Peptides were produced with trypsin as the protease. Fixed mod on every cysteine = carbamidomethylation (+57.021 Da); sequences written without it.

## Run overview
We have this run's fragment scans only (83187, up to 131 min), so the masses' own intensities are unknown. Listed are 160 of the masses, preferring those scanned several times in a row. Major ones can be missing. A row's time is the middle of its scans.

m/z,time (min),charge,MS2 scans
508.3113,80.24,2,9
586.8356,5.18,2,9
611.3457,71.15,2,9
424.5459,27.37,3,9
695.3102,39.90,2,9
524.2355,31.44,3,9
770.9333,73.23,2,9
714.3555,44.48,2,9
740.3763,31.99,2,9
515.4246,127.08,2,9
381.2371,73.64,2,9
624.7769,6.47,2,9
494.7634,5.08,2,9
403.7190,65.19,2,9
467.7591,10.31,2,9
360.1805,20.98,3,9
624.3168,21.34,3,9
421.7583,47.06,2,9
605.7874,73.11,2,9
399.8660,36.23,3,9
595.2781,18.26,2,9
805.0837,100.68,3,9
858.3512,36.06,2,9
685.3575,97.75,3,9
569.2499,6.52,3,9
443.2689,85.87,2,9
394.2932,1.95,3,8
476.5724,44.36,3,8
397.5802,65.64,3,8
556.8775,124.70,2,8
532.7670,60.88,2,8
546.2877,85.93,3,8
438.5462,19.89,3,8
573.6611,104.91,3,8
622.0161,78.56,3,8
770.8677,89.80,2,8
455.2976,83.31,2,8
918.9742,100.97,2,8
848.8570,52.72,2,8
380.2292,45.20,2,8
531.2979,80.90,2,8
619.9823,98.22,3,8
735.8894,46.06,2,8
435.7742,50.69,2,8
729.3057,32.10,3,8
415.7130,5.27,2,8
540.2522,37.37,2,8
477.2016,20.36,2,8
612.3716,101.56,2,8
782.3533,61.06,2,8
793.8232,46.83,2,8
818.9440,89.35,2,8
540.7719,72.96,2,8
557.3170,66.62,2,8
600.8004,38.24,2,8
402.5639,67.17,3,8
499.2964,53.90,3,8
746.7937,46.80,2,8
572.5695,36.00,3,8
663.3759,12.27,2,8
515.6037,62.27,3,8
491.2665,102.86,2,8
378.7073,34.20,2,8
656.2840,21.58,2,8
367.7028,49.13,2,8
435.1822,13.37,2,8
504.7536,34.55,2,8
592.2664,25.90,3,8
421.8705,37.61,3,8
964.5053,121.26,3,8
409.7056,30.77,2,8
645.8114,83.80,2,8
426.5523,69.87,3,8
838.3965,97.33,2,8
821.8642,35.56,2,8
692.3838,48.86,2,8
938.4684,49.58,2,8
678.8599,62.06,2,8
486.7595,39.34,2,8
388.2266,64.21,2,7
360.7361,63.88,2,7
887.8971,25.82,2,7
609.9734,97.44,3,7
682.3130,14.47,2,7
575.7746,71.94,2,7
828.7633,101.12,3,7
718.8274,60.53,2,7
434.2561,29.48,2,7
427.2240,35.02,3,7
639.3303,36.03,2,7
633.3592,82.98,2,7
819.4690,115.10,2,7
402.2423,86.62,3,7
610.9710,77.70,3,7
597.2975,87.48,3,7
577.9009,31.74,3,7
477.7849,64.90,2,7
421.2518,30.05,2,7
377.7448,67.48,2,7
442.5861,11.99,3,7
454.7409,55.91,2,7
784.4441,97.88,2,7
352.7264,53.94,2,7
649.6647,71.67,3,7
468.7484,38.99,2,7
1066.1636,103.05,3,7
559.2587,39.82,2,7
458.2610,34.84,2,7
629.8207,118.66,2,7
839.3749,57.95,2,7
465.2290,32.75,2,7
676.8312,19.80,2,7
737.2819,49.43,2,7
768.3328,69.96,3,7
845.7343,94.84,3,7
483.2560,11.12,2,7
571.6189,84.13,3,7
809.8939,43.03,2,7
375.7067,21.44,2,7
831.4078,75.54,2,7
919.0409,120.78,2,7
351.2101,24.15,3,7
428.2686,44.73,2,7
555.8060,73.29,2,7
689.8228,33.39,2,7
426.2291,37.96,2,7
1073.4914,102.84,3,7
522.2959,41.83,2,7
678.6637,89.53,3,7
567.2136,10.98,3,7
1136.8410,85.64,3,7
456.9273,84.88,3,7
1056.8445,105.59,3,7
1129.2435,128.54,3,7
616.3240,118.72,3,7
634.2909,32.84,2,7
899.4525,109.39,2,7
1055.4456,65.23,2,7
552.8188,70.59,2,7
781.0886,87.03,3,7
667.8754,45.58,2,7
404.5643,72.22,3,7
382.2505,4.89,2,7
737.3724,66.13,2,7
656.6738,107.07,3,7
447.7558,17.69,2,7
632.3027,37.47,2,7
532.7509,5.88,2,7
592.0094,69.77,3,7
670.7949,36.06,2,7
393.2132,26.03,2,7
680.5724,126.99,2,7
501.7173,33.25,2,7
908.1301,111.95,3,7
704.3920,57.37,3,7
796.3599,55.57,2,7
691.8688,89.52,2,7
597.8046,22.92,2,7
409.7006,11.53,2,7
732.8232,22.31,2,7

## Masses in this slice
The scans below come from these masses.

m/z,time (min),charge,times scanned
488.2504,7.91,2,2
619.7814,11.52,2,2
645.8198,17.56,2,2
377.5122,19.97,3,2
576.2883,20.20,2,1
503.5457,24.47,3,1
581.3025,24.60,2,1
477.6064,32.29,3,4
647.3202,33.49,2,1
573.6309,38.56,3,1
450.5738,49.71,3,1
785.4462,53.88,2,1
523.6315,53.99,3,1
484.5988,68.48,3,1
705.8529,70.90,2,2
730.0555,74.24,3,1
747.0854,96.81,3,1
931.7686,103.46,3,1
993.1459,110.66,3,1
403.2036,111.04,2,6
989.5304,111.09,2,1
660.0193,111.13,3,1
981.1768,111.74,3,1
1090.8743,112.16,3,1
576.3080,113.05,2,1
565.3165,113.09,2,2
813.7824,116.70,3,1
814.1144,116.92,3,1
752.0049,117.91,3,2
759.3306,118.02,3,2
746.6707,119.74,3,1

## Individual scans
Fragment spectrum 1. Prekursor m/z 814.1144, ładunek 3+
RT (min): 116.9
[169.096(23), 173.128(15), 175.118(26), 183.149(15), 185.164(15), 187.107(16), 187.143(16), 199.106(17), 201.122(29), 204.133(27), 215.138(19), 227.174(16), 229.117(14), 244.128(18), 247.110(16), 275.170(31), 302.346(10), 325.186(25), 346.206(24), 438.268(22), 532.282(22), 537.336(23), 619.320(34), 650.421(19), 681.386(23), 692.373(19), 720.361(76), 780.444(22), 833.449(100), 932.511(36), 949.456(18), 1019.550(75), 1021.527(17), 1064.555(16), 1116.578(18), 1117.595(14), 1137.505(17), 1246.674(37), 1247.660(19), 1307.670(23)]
What each peak is:
204.133 y2
275.170 y3
346.206 y4
532.282 y5
619.320 y6
720.361 y7
833.449 y8
932.511 y9
1019.550 y10
1246.674 y13
244.128 b3
681.386 b7
780.444 b8
1307.670 b14
187.107 y2-NH3
173.128 internal LS-CO
187.143 internal LT-CO
201.122 internal LS
215.138 internal LT
325.186 internal PLN
438.268 internal PLNL
537.336 internal PLNLV
650.421 internal PLNLVI
Interpretation: SGVPLNLVINDAGGLSVLTSWAAGK with an M+1 precursor
Posterior probability: 98%

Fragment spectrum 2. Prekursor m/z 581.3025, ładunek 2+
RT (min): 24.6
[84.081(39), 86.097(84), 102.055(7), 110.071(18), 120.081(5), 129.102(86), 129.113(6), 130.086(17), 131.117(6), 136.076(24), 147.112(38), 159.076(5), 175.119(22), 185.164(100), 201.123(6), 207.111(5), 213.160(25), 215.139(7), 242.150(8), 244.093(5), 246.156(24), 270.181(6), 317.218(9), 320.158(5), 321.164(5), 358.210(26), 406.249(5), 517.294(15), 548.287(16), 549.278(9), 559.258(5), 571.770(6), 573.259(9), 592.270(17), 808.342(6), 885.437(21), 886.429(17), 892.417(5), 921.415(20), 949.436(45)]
What each peak is:
147.112 y1
358.210 y3
592.270 y5
892.417 y8
949.436 y9
213.160 b2
270.181 b3
129.102 y1-H2O
130.086 y1-NH3
885.437 y9-CH4SO
185.164 a2
84.081 immonium K-NH3
86.097 immonium L/I
Interpretation: LVGSNVSM[+15.9949]PNK
Posterior probability: 98%

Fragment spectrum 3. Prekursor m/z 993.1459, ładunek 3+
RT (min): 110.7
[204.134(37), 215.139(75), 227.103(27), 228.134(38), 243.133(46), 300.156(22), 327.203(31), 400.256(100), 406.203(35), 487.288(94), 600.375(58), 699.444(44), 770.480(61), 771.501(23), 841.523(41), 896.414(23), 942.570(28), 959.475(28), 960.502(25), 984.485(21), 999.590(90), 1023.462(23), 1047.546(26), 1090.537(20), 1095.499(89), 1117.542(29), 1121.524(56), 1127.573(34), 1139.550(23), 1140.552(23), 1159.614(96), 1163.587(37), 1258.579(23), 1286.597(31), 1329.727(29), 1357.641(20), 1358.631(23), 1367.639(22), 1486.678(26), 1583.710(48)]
What each peak is:
204.134 y2
400.256 y4
487.288 y5
600.375 y6
699.444 y7
770.480 y8
841.523 y9
942.570 y10
999.590 y11
1159.614 y12
1329.727 y14
243.133 b2
406.203 b3
896.414 b7
1139.550 b9
1286.597 b10
1357.641 b11
1486.678 b12
1358.631 y25-NH3^2
1121.524 b9-H2O
215.139 a2
1140.552 b9+i
Interpretation: EIYFDEVKDFAECGLCGTAAVISPVGK with an M+2 precursor
Posterior probability: 99%

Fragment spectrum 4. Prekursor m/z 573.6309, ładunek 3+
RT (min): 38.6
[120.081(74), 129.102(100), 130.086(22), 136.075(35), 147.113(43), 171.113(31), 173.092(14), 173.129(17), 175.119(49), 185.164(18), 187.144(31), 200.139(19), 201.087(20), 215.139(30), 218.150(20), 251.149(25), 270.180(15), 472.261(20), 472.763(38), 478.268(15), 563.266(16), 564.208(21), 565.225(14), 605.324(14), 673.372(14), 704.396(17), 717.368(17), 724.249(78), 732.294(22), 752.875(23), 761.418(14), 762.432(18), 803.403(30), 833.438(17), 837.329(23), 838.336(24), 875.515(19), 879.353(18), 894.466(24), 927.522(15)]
What each peak is:
147.113 y1
563.266 y5
717.368 y13^2
752.875 y14^2
803.403 y15^2
215.139 b2
129.102 y1-H2O
130.086 y1-NH3
187.144 a2
Interpretation: ITALNDKTVAEGTEEK
Posterior probability: 90%

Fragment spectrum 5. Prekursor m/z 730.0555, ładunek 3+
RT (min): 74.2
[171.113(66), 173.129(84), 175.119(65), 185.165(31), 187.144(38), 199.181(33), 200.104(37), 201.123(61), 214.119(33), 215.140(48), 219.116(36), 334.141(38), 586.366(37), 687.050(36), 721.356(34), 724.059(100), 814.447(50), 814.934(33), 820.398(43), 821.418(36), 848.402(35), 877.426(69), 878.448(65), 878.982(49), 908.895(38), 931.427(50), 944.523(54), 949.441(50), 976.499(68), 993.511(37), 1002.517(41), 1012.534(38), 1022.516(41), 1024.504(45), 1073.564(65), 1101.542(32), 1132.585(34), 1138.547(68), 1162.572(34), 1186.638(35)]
What each peak is:
175.119 y1
586.366 y5
944.523 y8
1073.564 y9
1186.638 y10
814.447 y14^2
687.050 y18^3
334.141 b3
1002.517 b9
724.059 prec-H2O^3
Interpretation: EGFVKNVEVIEDDKQGIIR
Posterior probability: 90%

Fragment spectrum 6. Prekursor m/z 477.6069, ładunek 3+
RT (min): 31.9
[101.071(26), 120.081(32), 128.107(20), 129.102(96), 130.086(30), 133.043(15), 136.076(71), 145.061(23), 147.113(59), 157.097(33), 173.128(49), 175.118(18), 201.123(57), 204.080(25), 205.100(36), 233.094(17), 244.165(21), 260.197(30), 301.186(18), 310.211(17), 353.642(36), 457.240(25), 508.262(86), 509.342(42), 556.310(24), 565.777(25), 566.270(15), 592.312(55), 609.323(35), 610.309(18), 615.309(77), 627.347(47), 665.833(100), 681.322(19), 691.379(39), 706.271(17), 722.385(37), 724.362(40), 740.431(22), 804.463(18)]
What each peak is:
147.113 y1
592.312 y5
691.379 y6
804.463 y7
457.240 b4
556.310 b5
627.347 b6
740.431 b7
129.102 y1-H2O
130.086 y1-NH3
301.186 a3
101.071 immonium Q
Interpretation: KAEQVAIVADKMK
Posterior probability: 99%

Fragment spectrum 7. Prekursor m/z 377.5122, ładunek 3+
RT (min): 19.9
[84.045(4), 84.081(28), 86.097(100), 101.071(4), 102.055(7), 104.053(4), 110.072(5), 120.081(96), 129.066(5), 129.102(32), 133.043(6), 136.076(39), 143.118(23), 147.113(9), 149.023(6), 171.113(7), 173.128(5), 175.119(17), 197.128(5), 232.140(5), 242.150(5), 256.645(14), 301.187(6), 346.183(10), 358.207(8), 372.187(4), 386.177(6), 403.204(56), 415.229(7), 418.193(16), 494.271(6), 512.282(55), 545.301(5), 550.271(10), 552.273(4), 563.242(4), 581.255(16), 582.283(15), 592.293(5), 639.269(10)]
What each peak is:
175.119 y1
232.140 y2
346.183 y3
403.204 y4
550.271 y5
418.193 b4
581.255 b5
386.177 y4-NH3
563.242 b5-H2O
84.081 immonium K-NH3
120.081 immonium F
136.076 immonium Y
Interpretation: KSSDYFGNGR
Posterior probability: 99%

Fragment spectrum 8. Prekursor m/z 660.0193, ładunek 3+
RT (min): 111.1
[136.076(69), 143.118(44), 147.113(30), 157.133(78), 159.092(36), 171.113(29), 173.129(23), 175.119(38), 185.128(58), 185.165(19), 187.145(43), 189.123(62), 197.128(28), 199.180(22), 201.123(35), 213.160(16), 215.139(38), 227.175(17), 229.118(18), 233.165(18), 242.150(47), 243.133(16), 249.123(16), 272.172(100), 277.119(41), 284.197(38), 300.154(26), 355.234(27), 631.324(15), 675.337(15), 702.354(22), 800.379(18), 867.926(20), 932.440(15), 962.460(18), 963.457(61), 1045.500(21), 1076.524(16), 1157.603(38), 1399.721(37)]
What each peak is:
189.123 y2
185.128 b2
284.197 b3
355.234 b4
1157.603 b11
1399.721 b13
171.113 y2-H2O
300.154 y3-H2O
631.324 y11-H2O^2
157.133 a2
Interpretation: AIVALTEESKDIEIFEGL with an M+1 precursor
Posterior probability: 90%

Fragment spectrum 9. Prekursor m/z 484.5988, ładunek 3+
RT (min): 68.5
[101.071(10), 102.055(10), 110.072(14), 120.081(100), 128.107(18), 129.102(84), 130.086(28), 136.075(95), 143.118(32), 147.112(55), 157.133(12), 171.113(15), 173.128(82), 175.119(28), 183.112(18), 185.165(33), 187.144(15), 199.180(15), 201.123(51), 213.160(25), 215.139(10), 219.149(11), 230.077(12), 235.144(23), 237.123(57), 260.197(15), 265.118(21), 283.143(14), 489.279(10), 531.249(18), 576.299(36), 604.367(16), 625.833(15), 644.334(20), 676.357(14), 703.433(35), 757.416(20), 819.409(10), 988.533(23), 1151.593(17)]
What each peak is: none
Interpretation: no confident match

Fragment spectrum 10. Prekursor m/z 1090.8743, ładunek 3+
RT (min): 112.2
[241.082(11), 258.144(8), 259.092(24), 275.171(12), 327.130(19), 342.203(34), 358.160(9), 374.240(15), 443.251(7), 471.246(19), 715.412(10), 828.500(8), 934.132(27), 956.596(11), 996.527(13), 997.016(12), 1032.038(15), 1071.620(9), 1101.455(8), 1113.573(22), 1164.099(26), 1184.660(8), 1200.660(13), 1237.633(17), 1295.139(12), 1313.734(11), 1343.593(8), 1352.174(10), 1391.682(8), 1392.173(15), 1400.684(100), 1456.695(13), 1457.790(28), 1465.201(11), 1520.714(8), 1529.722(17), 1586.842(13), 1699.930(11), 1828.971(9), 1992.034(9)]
What each peak is:
275.171 y2
374.240 y3
715.412 y6
828.500 y7
956.596 y8
1071.620 y9
1200.660 y10
1313.734 y11
1457.790 y13
1586.842 y14
1699.930 y15
1828.971 y16
1992.034 y17
996.527 y17^2
1032.038 y18^2
1113.573 y19^2
1164.099 y20^2
1237.633 y21^2
1295.139 y22^2
1352.174 y23^2
1400.684 y24^2
1465.201 y25^2
1529.722 y26^2
342.203 b3
471.246 b4
258.144 y2-NH3
1391.682 y24-H2O^2
1392.173 y24-NH3^2
1456.695 y25-NH3^2
1520.714 y26-H2O^2
443.251 a4
241.082 internal EE-H2O
259.092 internal EE
327.130 internal PND
358.160 internal VEE
Interpretation: LVEEPNDFTYAYELEGSIEDKLNNIVQK
Posterior probability: 99%

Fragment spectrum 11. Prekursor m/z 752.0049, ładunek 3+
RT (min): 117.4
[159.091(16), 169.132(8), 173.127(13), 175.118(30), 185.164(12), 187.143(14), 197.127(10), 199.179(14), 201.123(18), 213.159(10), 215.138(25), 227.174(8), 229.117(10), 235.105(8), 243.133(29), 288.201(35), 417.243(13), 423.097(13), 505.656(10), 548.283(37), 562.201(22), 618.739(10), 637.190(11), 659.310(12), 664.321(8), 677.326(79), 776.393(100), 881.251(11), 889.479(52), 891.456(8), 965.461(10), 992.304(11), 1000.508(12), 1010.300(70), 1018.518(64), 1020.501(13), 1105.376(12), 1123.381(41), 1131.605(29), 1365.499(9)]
What each peak is:
175.118 y1
288.201 y2
417.243 y3
548.283 y4
677.326 y5
776.393 y6
889.479 y7
1018.518 y8
1131.605 y9
423.097 b3
637.190 b5
881.251 b7
1010.300 b8
1123.381 b9
1365.499 b11
659.310 y5-H2O
1000.508 y8-H2O
992.304 b8-H2O
1105.376 b9-H2O
185.164 internal LV-CO
199.179 internal LL-CO
201.123 internal VE-CO
213.159 internal LV
215.138 internal EL-CO
227.174 internal LL
229.117 internal VE
243.133 internal EL
Interpretation: CDM[+15.9949]VDDEELLELVEMEIR
Posterior probability: 99%

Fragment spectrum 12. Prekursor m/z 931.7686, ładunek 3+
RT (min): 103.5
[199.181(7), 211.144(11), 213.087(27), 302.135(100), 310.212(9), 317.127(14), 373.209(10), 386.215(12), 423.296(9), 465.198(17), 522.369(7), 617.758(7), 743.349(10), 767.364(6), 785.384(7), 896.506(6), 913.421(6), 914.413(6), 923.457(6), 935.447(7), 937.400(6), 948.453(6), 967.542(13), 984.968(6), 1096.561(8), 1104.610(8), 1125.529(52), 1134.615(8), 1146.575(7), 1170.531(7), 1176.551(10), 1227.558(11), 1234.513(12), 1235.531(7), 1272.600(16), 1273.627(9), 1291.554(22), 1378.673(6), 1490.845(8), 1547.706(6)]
What each peak is:
937.400 y8
1234.513 y11
617.758 y11^2
1291.554 y12
785.384 b8
948.453 b9
1176.551 b11
1170.531 y11-CH4SO
1227.558 y12-CH4SO
914.413 y17-H2O^2
767.364 b8-H2O
Interpretation: QQLDAGATYLDVNIGPAENDGEDLM[+15.9949]K
Posterior probability: 60%

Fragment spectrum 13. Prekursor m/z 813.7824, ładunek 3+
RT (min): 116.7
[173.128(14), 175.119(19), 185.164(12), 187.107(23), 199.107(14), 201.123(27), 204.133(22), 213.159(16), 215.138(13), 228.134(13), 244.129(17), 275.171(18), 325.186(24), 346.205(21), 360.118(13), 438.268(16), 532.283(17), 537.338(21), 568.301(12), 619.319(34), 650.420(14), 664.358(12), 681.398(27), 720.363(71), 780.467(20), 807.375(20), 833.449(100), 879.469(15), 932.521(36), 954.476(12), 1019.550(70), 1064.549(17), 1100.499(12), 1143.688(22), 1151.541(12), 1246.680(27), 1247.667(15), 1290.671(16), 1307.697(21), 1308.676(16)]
What each peak is:
204.133 y2
275.171 y3
346.205 y4
532.283 y5
619.319 y6
720.363 y7
833.449 y8
932.521 y9
1019.550 y10
1246.680 y13
244.129 b3
568.301 b6
681.398 b7
780.467 b8
1307.697 b14
187.107 y2-NH3
664.358 b7-NH3
1290.671 b14-NH3
173.128 internal LS-CO
185.164 internal LV-CO
201.123 internal LS
213.159 internal LV
215.138 internal LT
228.134 internal LN
325.186 internal PLN
438.268 internal PLNL
537.338 internal PLNLV
650.420 internal PLNLVI
Interpretation: SGVPLNLVINDAGGLSVLTSWAAGK
Posterior probability: 99%

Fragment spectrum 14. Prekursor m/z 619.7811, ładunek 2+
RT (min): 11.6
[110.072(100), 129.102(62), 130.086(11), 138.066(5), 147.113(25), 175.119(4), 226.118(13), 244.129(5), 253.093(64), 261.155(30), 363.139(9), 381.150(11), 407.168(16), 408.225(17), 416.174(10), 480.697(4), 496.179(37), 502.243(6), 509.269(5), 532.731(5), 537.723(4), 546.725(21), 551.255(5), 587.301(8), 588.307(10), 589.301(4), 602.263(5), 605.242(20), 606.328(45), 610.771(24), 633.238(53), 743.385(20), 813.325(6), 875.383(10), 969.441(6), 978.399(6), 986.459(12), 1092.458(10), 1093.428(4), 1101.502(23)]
What each peak is:
147.113 y1
261.155 y2
408.225 y3
509.269 y4
606.328 y5
743.385 y6
986.459 y8
1101.502 y9
551.255 y9^2
253.093 b2
381.150 b3
496.179 b4
633.238 b5
416.174 b7^2
978.399 b8
1092.458 b9
546.725 b9^2
129.102 y1-H2O
130.086 y1-NH3
244.129 y2-NH3
588.307 y5-H2O
589.301 y5-NH3
969.441 y8-NH3
363.139 b3-H2O
813.325 b7-H2O
407.168 b7-H2O^2
480.697 b8-H2O^2
537.723 b9-H2O^2
605.242 a5
610.771 prec-H2O^2
110.072 immonium H
Interpretation: HDQDHPTFNK
Posterior probability: 99%

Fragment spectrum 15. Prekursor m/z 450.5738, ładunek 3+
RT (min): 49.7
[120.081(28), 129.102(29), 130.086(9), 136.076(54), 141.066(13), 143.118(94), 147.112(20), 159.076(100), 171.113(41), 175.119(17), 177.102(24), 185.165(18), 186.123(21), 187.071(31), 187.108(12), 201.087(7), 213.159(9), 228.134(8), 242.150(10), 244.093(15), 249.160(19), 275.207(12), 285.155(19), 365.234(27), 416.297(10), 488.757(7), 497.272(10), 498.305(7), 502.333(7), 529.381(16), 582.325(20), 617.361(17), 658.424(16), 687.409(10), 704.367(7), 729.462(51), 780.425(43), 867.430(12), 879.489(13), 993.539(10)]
What each peak is:
175.119 y1
617.361 y5
780.425 y6
879.489 y7
993.539 y8
497.272 y8^2
201.087 b2
488.757 y8-NH3^2
136.076 immonium Y
Interpretation: AEGVNVYLTIDR
Posterior probability: 99%

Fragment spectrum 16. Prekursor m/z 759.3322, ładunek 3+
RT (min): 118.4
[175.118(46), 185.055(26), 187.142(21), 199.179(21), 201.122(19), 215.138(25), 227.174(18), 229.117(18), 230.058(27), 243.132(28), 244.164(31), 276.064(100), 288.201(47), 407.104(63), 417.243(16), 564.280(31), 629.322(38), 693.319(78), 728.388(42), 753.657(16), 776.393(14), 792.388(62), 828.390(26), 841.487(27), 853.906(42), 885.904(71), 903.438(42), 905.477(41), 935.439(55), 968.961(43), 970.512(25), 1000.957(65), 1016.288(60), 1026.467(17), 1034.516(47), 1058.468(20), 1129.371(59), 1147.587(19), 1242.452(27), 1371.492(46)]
Compared with scan 11, this peptide measures about 21.98 Da heavier. The peaks in common include that scan's y1, y2 and y3.
What each peak is:
175.118 y1
288.201 y2
417.243 y3
564.280 y4
693.319 y5
792.388 y6
905.477 y7
1034.516 y8
1147.587 y9
828.390 y13^2
885.904 y14^2
935.439 y15^2
1000.957 y16^2
1058.468 y17^2
276.064 b2
407.104 b3
1016.288 b8
1129.371 b9
1242.452 b10
1371.492 b11
629.322 y5-CH4SO
728.388 y6-CH4SO
970.512 y8-CH4SO
853.906 y14-CH4SO^2
903.438 y15-CH4SO^2
968.961 y16-CH4SO^2
1026.467 y17-CH4SO^2
753.657 prec-NH3^3
199.179 internal LL-CO
201.122 internal VE-CO
215.138 internal EL-CO
227.174 internal LL
229.117 internal VE
243.132 internal EL
Interpretation: CDMVDDEELLELVEM[+15.9949]EIR, carrying a sodium ion in place of a proton (+21.982 Da) at an undetermined site
Posterior probability: 90%

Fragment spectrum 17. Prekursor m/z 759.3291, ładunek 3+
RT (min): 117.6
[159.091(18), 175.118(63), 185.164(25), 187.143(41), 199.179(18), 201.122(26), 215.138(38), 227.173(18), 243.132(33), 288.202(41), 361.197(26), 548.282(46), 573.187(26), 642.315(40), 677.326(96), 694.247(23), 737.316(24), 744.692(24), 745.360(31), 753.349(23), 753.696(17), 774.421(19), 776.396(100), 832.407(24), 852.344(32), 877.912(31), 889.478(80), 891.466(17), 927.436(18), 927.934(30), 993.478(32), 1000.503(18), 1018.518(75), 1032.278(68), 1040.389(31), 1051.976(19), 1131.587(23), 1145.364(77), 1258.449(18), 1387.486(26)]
Against scan 11, the neutral mass is about 21.97 Da heavier. Shared peaks include scan 11's y1, y2, y4, y5, y6, y7, y8 and y9. Shifted by that mass: scan 11's b8 to 1032.278, b9 to 1145.364, b11 to 1387.486.
What each peak is:
175.118 y1
288.202 y2
548.282 y4
677.326 y5
776.396 y6
889.478 y7
1018.518 y8
1131.587 y9
877.912 y14^2
927.436 y15^2
1032.278 b8
1145.364 b9
1258.449 b10
1387.486 b11
1000.503 y8-H2O
199.179 internal LL-CO
215.138 internal EL-CO
227.173 internal LL
243.132 internal EL
927.934 y15^2+i
Interpretation: CDM[+15.9949]VDDEELLELVEMEIR plus a sodium ion in place of a proton (+21.982 Da), site not determined
Posterior probability: 90%

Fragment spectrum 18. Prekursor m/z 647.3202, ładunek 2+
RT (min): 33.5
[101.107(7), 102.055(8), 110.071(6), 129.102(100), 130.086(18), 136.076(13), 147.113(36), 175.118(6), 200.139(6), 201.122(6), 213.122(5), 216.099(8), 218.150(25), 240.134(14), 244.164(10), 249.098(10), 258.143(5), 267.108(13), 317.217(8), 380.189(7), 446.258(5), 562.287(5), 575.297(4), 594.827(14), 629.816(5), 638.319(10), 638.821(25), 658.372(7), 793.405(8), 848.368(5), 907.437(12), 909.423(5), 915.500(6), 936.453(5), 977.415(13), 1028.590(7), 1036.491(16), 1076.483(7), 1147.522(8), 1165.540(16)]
What each peak is:
147.113 y1
218.150 y2
317.217 y3
446.258 y4
575.297 y5
793.405 y7
907.437 y8
1036.491 y9
1165.540 y10
258.143 b2
848.368 b7
977.415 b8
1076.483 b9
1147.522 b10
129.102 y1-H2O
130.086 y1-NH3
200.139 y2-H2O
201.122 y2-NH3
240.134 b2-H2O
101.107 a1
638.319 prec-H2O^2
102.055 immonium E
Interpretation: KEENFAEEVAK
Posterior probability: 99%

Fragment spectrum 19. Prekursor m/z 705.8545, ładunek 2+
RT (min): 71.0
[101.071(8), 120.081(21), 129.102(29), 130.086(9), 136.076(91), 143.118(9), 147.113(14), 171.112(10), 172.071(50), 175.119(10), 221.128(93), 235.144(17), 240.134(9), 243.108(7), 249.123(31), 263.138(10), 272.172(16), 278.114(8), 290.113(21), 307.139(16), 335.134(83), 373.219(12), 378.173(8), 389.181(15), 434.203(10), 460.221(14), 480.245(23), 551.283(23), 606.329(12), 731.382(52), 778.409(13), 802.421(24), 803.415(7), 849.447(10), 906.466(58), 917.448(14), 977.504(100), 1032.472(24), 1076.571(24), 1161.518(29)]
What each peak is:
147.113 y1
480.245 y4
551.283 y5
778.409 y7
849.447 y8
906.466 y9
977.504 y10
1076.571 y11
172.071 b2
335.134 b3
434.203 b4
129.102 y1-H2O
130.086 y1-NH3
307.139 a3
143.118 internal VA-CO
171.112 internal VA
235.144 internal YV-CO
243.108 internal GAN
263.138 internal YV
278.114 internal NY
120.081 immonium F
136.076 immonium Y
Interpretation: GNYVAGANIAGFEK
Posterior probability: 99%

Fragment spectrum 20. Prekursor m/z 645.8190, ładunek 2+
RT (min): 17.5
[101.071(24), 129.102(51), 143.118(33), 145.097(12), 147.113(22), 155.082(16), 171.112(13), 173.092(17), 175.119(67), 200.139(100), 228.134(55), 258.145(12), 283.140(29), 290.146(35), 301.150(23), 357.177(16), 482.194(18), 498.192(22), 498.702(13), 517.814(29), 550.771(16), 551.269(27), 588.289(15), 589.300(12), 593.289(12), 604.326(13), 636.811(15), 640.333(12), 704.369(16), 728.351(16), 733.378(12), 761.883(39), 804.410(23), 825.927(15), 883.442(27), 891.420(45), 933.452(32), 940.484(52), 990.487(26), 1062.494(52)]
What each peak is:
147.113 y1
604.326 y5
733.378 y6
804.410 y7
933.452 y8
1062.494 y9
588.289 y10^2
228.134 b2
357.177 b3
129.102 y1-H2O
258.145 y2-H2O
200.139 a2
Interpretation: NLEEAEAEKEK with an M+1 precursor
Posterior probability: 99%

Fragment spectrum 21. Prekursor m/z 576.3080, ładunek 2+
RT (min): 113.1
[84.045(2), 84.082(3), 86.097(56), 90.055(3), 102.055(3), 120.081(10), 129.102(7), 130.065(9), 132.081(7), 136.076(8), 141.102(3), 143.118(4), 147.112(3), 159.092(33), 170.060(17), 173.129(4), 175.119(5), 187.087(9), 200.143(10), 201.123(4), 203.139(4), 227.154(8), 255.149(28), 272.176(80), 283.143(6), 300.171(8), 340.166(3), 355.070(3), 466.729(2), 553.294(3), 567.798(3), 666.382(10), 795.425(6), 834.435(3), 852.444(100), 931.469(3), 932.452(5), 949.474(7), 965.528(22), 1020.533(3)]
What each peak is: none
Interpretation: unassigned

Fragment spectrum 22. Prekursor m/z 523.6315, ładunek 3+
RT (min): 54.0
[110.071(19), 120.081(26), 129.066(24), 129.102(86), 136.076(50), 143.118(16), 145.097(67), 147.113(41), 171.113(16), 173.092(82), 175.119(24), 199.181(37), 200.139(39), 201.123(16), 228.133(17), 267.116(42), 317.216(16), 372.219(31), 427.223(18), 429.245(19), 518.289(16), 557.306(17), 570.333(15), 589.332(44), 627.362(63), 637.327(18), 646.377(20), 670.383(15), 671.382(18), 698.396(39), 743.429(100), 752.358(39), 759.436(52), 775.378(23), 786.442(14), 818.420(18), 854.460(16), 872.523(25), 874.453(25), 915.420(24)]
What each peak is:
147.113 y1
317.216 y3
646.377 y6
743.429 y7
372.219 y7^2
627.362 b6
698.396 b7
129.102 y1-H2O
200.139 y2-H2O
201.123 y2-NH3
854.460 y8-NH3
Interpretation: KWLAAGAQPTEVVAK
Posterior probability: 99%

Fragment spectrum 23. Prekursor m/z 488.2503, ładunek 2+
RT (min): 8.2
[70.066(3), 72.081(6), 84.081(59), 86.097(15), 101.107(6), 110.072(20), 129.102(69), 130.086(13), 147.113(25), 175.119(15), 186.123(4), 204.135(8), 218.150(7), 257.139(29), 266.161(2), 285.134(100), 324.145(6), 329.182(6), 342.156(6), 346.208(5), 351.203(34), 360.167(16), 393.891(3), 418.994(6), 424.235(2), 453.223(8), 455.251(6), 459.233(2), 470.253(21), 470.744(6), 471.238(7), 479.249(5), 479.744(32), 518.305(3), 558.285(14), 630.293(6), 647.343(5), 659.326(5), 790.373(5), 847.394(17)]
What each peak is:
147.113 y1
218.150 y2
346.208 y3
558.285 y5
659.326 y6
790.373 y7
847.394 y8
186.123 b2
630.293 b6
129.102 y1-H2O
130.086 y1-NH3
329.182 y3-NH3
101.107 a1
479.249 prec-H2O^2
70.066 immonium P
84.081 immonium K-NH3
Interpretation: KGMTPDQAK
Posterior probability: 99%

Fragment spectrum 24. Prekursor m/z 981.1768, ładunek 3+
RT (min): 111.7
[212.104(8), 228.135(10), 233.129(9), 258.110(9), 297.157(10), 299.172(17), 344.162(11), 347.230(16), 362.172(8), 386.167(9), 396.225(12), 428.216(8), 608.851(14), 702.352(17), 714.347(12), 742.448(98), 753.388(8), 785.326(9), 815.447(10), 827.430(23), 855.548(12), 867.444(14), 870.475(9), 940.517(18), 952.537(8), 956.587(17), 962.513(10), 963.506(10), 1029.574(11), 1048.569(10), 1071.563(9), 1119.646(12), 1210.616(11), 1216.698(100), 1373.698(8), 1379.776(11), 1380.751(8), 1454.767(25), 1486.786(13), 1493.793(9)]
What each peak is:
702.352 y7
815.447 y8
1029.574 y10
1454.767 y14
1210.616 b12
1373.698 b13
1486.786 b14
Interpretation: RANDGGLANILDYIPDNVTLLPNTSGAR with an M+1 precursor
Posterior probability: 60%

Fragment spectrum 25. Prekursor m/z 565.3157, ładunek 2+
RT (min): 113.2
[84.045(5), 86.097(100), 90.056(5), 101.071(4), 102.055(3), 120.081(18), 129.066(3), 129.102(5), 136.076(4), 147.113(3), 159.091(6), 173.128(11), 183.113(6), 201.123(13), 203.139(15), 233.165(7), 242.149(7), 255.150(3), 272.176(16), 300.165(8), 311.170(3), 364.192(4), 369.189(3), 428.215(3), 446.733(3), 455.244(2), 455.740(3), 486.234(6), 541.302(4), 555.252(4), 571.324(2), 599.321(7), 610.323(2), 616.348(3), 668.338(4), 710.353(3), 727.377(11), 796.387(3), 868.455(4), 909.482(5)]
What each peak is:
90.056 y1
203.139 y2
300.165 b2
486.234 b4
599.321 b5
727.377 b6
710.353 b6-NH3
909.482 b8-H2O
272.176 a2
571.324 a5
173.128 internal LS-CO
183.113 internal LS-H2O
201.123 internal LS
242.149 internal LQ
428.215 internal GELQ
84.045 immonium E-H2O
86.097 immonium L/I
101.071 immonium Q
102.055 immonium E
159.091 immonium W
Interpretation: WIGELQLSIA
Posterior probability: 99%

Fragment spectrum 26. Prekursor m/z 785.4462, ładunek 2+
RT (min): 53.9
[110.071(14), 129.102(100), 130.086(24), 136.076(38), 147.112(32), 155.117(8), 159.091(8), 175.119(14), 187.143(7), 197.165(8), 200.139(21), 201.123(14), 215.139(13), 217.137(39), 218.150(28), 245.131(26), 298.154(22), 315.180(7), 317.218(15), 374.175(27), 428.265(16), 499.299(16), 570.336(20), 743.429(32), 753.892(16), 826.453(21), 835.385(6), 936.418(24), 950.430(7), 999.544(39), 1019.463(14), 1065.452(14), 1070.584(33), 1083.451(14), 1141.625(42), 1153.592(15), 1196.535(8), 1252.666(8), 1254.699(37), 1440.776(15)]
What each peak is:
147.112 y1
218.150 y2
317.218 y3
743.429 y7
999.544 y10
1070.584 y11
1141.625 y12
1254.699 y13
1440.776 y14
315.180 b2
428.265 b3
499.299 b4
570.336 b5
826.453 b8
1153.592 b11
1252.666 b12
129.102 y1-H2O
130.086 y1-NH3
200.139 y2-H2O
201.123 y2-NH3
298.154 b2-NH3
159.091 immonium W
Interpretation: KWLAAGAQPTEVVAK with an M+1 precursor
Posterior probability: 99%

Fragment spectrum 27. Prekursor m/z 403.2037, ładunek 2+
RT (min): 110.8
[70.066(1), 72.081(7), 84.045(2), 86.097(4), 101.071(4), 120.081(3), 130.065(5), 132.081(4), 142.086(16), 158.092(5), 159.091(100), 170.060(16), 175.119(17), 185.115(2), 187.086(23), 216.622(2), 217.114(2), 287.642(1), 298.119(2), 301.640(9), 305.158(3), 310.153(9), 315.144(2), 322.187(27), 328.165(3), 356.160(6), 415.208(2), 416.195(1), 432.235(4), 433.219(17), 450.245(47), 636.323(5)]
What each peak is: none
Interpretation: not identified

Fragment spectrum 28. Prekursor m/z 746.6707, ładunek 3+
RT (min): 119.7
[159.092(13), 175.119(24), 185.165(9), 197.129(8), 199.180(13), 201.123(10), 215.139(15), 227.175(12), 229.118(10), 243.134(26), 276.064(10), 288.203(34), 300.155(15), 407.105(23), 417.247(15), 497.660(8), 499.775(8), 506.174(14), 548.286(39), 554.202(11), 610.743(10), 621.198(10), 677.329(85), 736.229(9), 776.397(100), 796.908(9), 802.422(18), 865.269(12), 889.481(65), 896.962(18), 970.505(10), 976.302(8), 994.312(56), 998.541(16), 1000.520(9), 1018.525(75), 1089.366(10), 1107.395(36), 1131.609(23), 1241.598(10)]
Compared with scan 11, the neutral mass is about 16.00 Da lighter. The peaks in common include that scan's y2, y3, y4, y5, y6, y7, y8 and y9. Moved by the same mass: scan 11's b3 to 407.105, b5 to 621.198, b7 to 865.269, b8 to 994.312, b9 to 1107.395.
What each peak is:
175.119 y1
288.203 y2
417.247 y3
548.286 y4
677.329 y5
776.397 y6
889.481 y7
1018.525 y8
1131.609 y9
276.064 b2
407.105 b3
506.174 b4
621.198 b5
736.229 b6
865.269 b7
994.312 b8
1107.395 b9
1000.520 y8-H2O
976.302 b8-H2O
199.180 internal LL-CO
201.123 internal VE-CO
215.139 internal EL-CO
227.175 internal LL
229.118 internal VE
243.134 internal EL
Interpretation: CDMVDDEELLELVEMEIR
Posterior probability: 99%

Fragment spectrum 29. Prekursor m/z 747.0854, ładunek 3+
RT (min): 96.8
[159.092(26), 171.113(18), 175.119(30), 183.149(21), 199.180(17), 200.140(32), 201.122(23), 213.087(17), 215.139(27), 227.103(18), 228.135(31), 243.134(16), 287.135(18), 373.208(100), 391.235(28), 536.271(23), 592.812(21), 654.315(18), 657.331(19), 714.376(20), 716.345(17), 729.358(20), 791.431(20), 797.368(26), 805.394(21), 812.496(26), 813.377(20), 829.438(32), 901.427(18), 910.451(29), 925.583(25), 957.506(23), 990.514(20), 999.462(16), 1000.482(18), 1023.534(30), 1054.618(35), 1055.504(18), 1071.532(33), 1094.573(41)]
What each peak is:
373.208 y3
812.496 y7
925.583 y8
1054.618 y9
716.345 b7
829.438 b8
957.506 b9
1071.532 b10
536.271 b10^2
592.812 b11^2
657.331 b12^2
Interpretation: MGGNRVTIQNLEIVQVIPEK with an M+1 precursor
Posterior probability: 90%

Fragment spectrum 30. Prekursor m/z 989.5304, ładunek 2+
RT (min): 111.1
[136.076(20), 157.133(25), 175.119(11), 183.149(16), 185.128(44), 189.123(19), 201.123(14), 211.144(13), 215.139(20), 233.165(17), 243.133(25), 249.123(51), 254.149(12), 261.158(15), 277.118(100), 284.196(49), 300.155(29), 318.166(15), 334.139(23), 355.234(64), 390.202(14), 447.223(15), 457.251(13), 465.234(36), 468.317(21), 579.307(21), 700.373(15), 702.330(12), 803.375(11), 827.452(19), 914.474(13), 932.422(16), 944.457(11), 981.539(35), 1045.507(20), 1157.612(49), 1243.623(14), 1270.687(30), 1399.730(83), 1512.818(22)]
What each peak is:
189.123 y2
318.166 y3
465.234 y4
185.128 b2
284.196 b3
355.234 b4
468.317 b5
827.452 b8
914.474 b9
1157.612 b11
579.307 b11^2
1270.687 b12
1399.730 b13
700.373 b13^2
1512.818 b14
300.155 y3-H2O
447.223 y4-H2O
157.133 a2
215.139 internal LT
233.165 internal IF-CO
243.133 internal IE
249.123 internal FE-CO
261.158 internal IF
277.118 internal FE
334.139 internal FEG
390.202 internal EIF
Interpretation: AIVALTEESKDIEIFEGL with an M+1 precursor
Posterior probability: 99%

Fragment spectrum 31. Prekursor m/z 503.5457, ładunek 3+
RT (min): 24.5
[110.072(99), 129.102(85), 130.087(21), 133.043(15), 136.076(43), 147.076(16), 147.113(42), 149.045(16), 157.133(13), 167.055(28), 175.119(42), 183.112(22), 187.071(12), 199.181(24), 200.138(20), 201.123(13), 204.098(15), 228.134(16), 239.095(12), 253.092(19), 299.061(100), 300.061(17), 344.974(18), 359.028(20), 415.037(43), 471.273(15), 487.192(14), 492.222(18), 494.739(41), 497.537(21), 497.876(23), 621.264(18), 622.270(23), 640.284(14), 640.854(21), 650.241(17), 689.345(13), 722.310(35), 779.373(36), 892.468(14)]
What each peak is:
175.119 y1
492.222 y4
621.264 y5
722.310 y6
253.092 b2
487.192 b4
497.537 prec-H2O^3
110.072 immonium H
136.076 immonium Y
497.876 prec-H2O^3+i
Interpretation: HDYAYHTEAMDR
Posterior probability: 99%

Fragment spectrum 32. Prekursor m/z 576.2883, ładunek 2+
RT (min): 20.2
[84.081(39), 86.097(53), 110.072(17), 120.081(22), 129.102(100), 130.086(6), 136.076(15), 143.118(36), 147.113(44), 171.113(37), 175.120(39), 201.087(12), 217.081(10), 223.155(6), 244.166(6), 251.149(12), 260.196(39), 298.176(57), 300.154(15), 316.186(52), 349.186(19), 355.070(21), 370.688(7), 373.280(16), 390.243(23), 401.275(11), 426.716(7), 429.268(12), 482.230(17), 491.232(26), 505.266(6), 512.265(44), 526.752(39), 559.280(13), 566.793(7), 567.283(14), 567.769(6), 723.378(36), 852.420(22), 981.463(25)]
What each peak is:
175.120 y1
390.243 y3
505.266 y4
723.378 y6
852.420 y7
426.716 y7^2
981.463 y8
491.232 y8^2
526.752 y9^2
171.113 b2
300.154 b3
559.280 y5-NH3
482.230 y8-H2O^2
143.118 a2
567.283 prec-H2O^2
567.769 prec-NH3^2
84.081 immonium K-NH3
120.081 immonium F
Interpretation: VAEEFADKSR
Posterior probability: 99%

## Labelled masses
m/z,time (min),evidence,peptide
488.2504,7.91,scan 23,KGMTPDQAK
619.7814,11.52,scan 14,HDQDHPTFNK
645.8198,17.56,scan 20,NLEEAEAEKEK with an M+1 precursor
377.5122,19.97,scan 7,KSSDYFGNGR
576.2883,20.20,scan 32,VAEEFADKSR
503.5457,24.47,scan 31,HDYAYHTEAMDR
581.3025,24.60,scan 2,LVGSNVSM[+15.9949]PNK
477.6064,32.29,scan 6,KAEQVAIVADKMK
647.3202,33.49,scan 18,KEENFAEEVAK
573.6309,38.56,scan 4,ITALNDKTVAEGTEEK
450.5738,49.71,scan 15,AEGVNVYLTIDR
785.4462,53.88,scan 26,KWLAAGAQPTEVVAK with an M+1 precursor
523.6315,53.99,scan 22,KWLAAGAQPTEVVAK
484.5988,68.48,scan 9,unlabelled
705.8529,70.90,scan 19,GNYVAGANIAGFEK
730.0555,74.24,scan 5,EGFVKNVEVIEDDKQGIIR
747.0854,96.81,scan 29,MGGNRVTIQNLEIVQVIPEK with an M+1 precursor
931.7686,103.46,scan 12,QQLDAGATYLDVNIGPAENDGEDLM[+15.9949]K (uncertain)
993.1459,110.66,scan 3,EIYFDEVKDFAECGLCGTAAVISPVGK with an M+2 precursor
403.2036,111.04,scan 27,unlabelled
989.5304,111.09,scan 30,AIVALTEESKDIEIFEGL with an M+1 precursor
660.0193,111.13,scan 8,AIVALTEESKDIEIFEGL with an M+1 precursor
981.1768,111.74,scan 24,RANDGGLANILDYIPDNVTLLPNTSGAR with an M+1 precursor (uncertain)
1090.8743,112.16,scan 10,LVEEPNDFTYAYELEGSIEDKLNNIVQK
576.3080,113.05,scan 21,unlabelled
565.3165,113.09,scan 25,WIGELQLSIA
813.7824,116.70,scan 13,SGVPLNLVINDAGGLSVLTSWAAGK
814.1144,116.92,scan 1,SGVPLNLVINDAGGLSVLTSWAAGK with an M+1 precursor
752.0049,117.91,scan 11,CDM[+15.9949]VDDEELLELVEMEIR
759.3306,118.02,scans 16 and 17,"CDMVDDEELLELVEM[+15.9949]EIR and a sodium ion in place of a proton (+21.982 Da), position not fixed by the fragments"
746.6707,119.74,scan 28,CDMVDDEELLELVEMEIR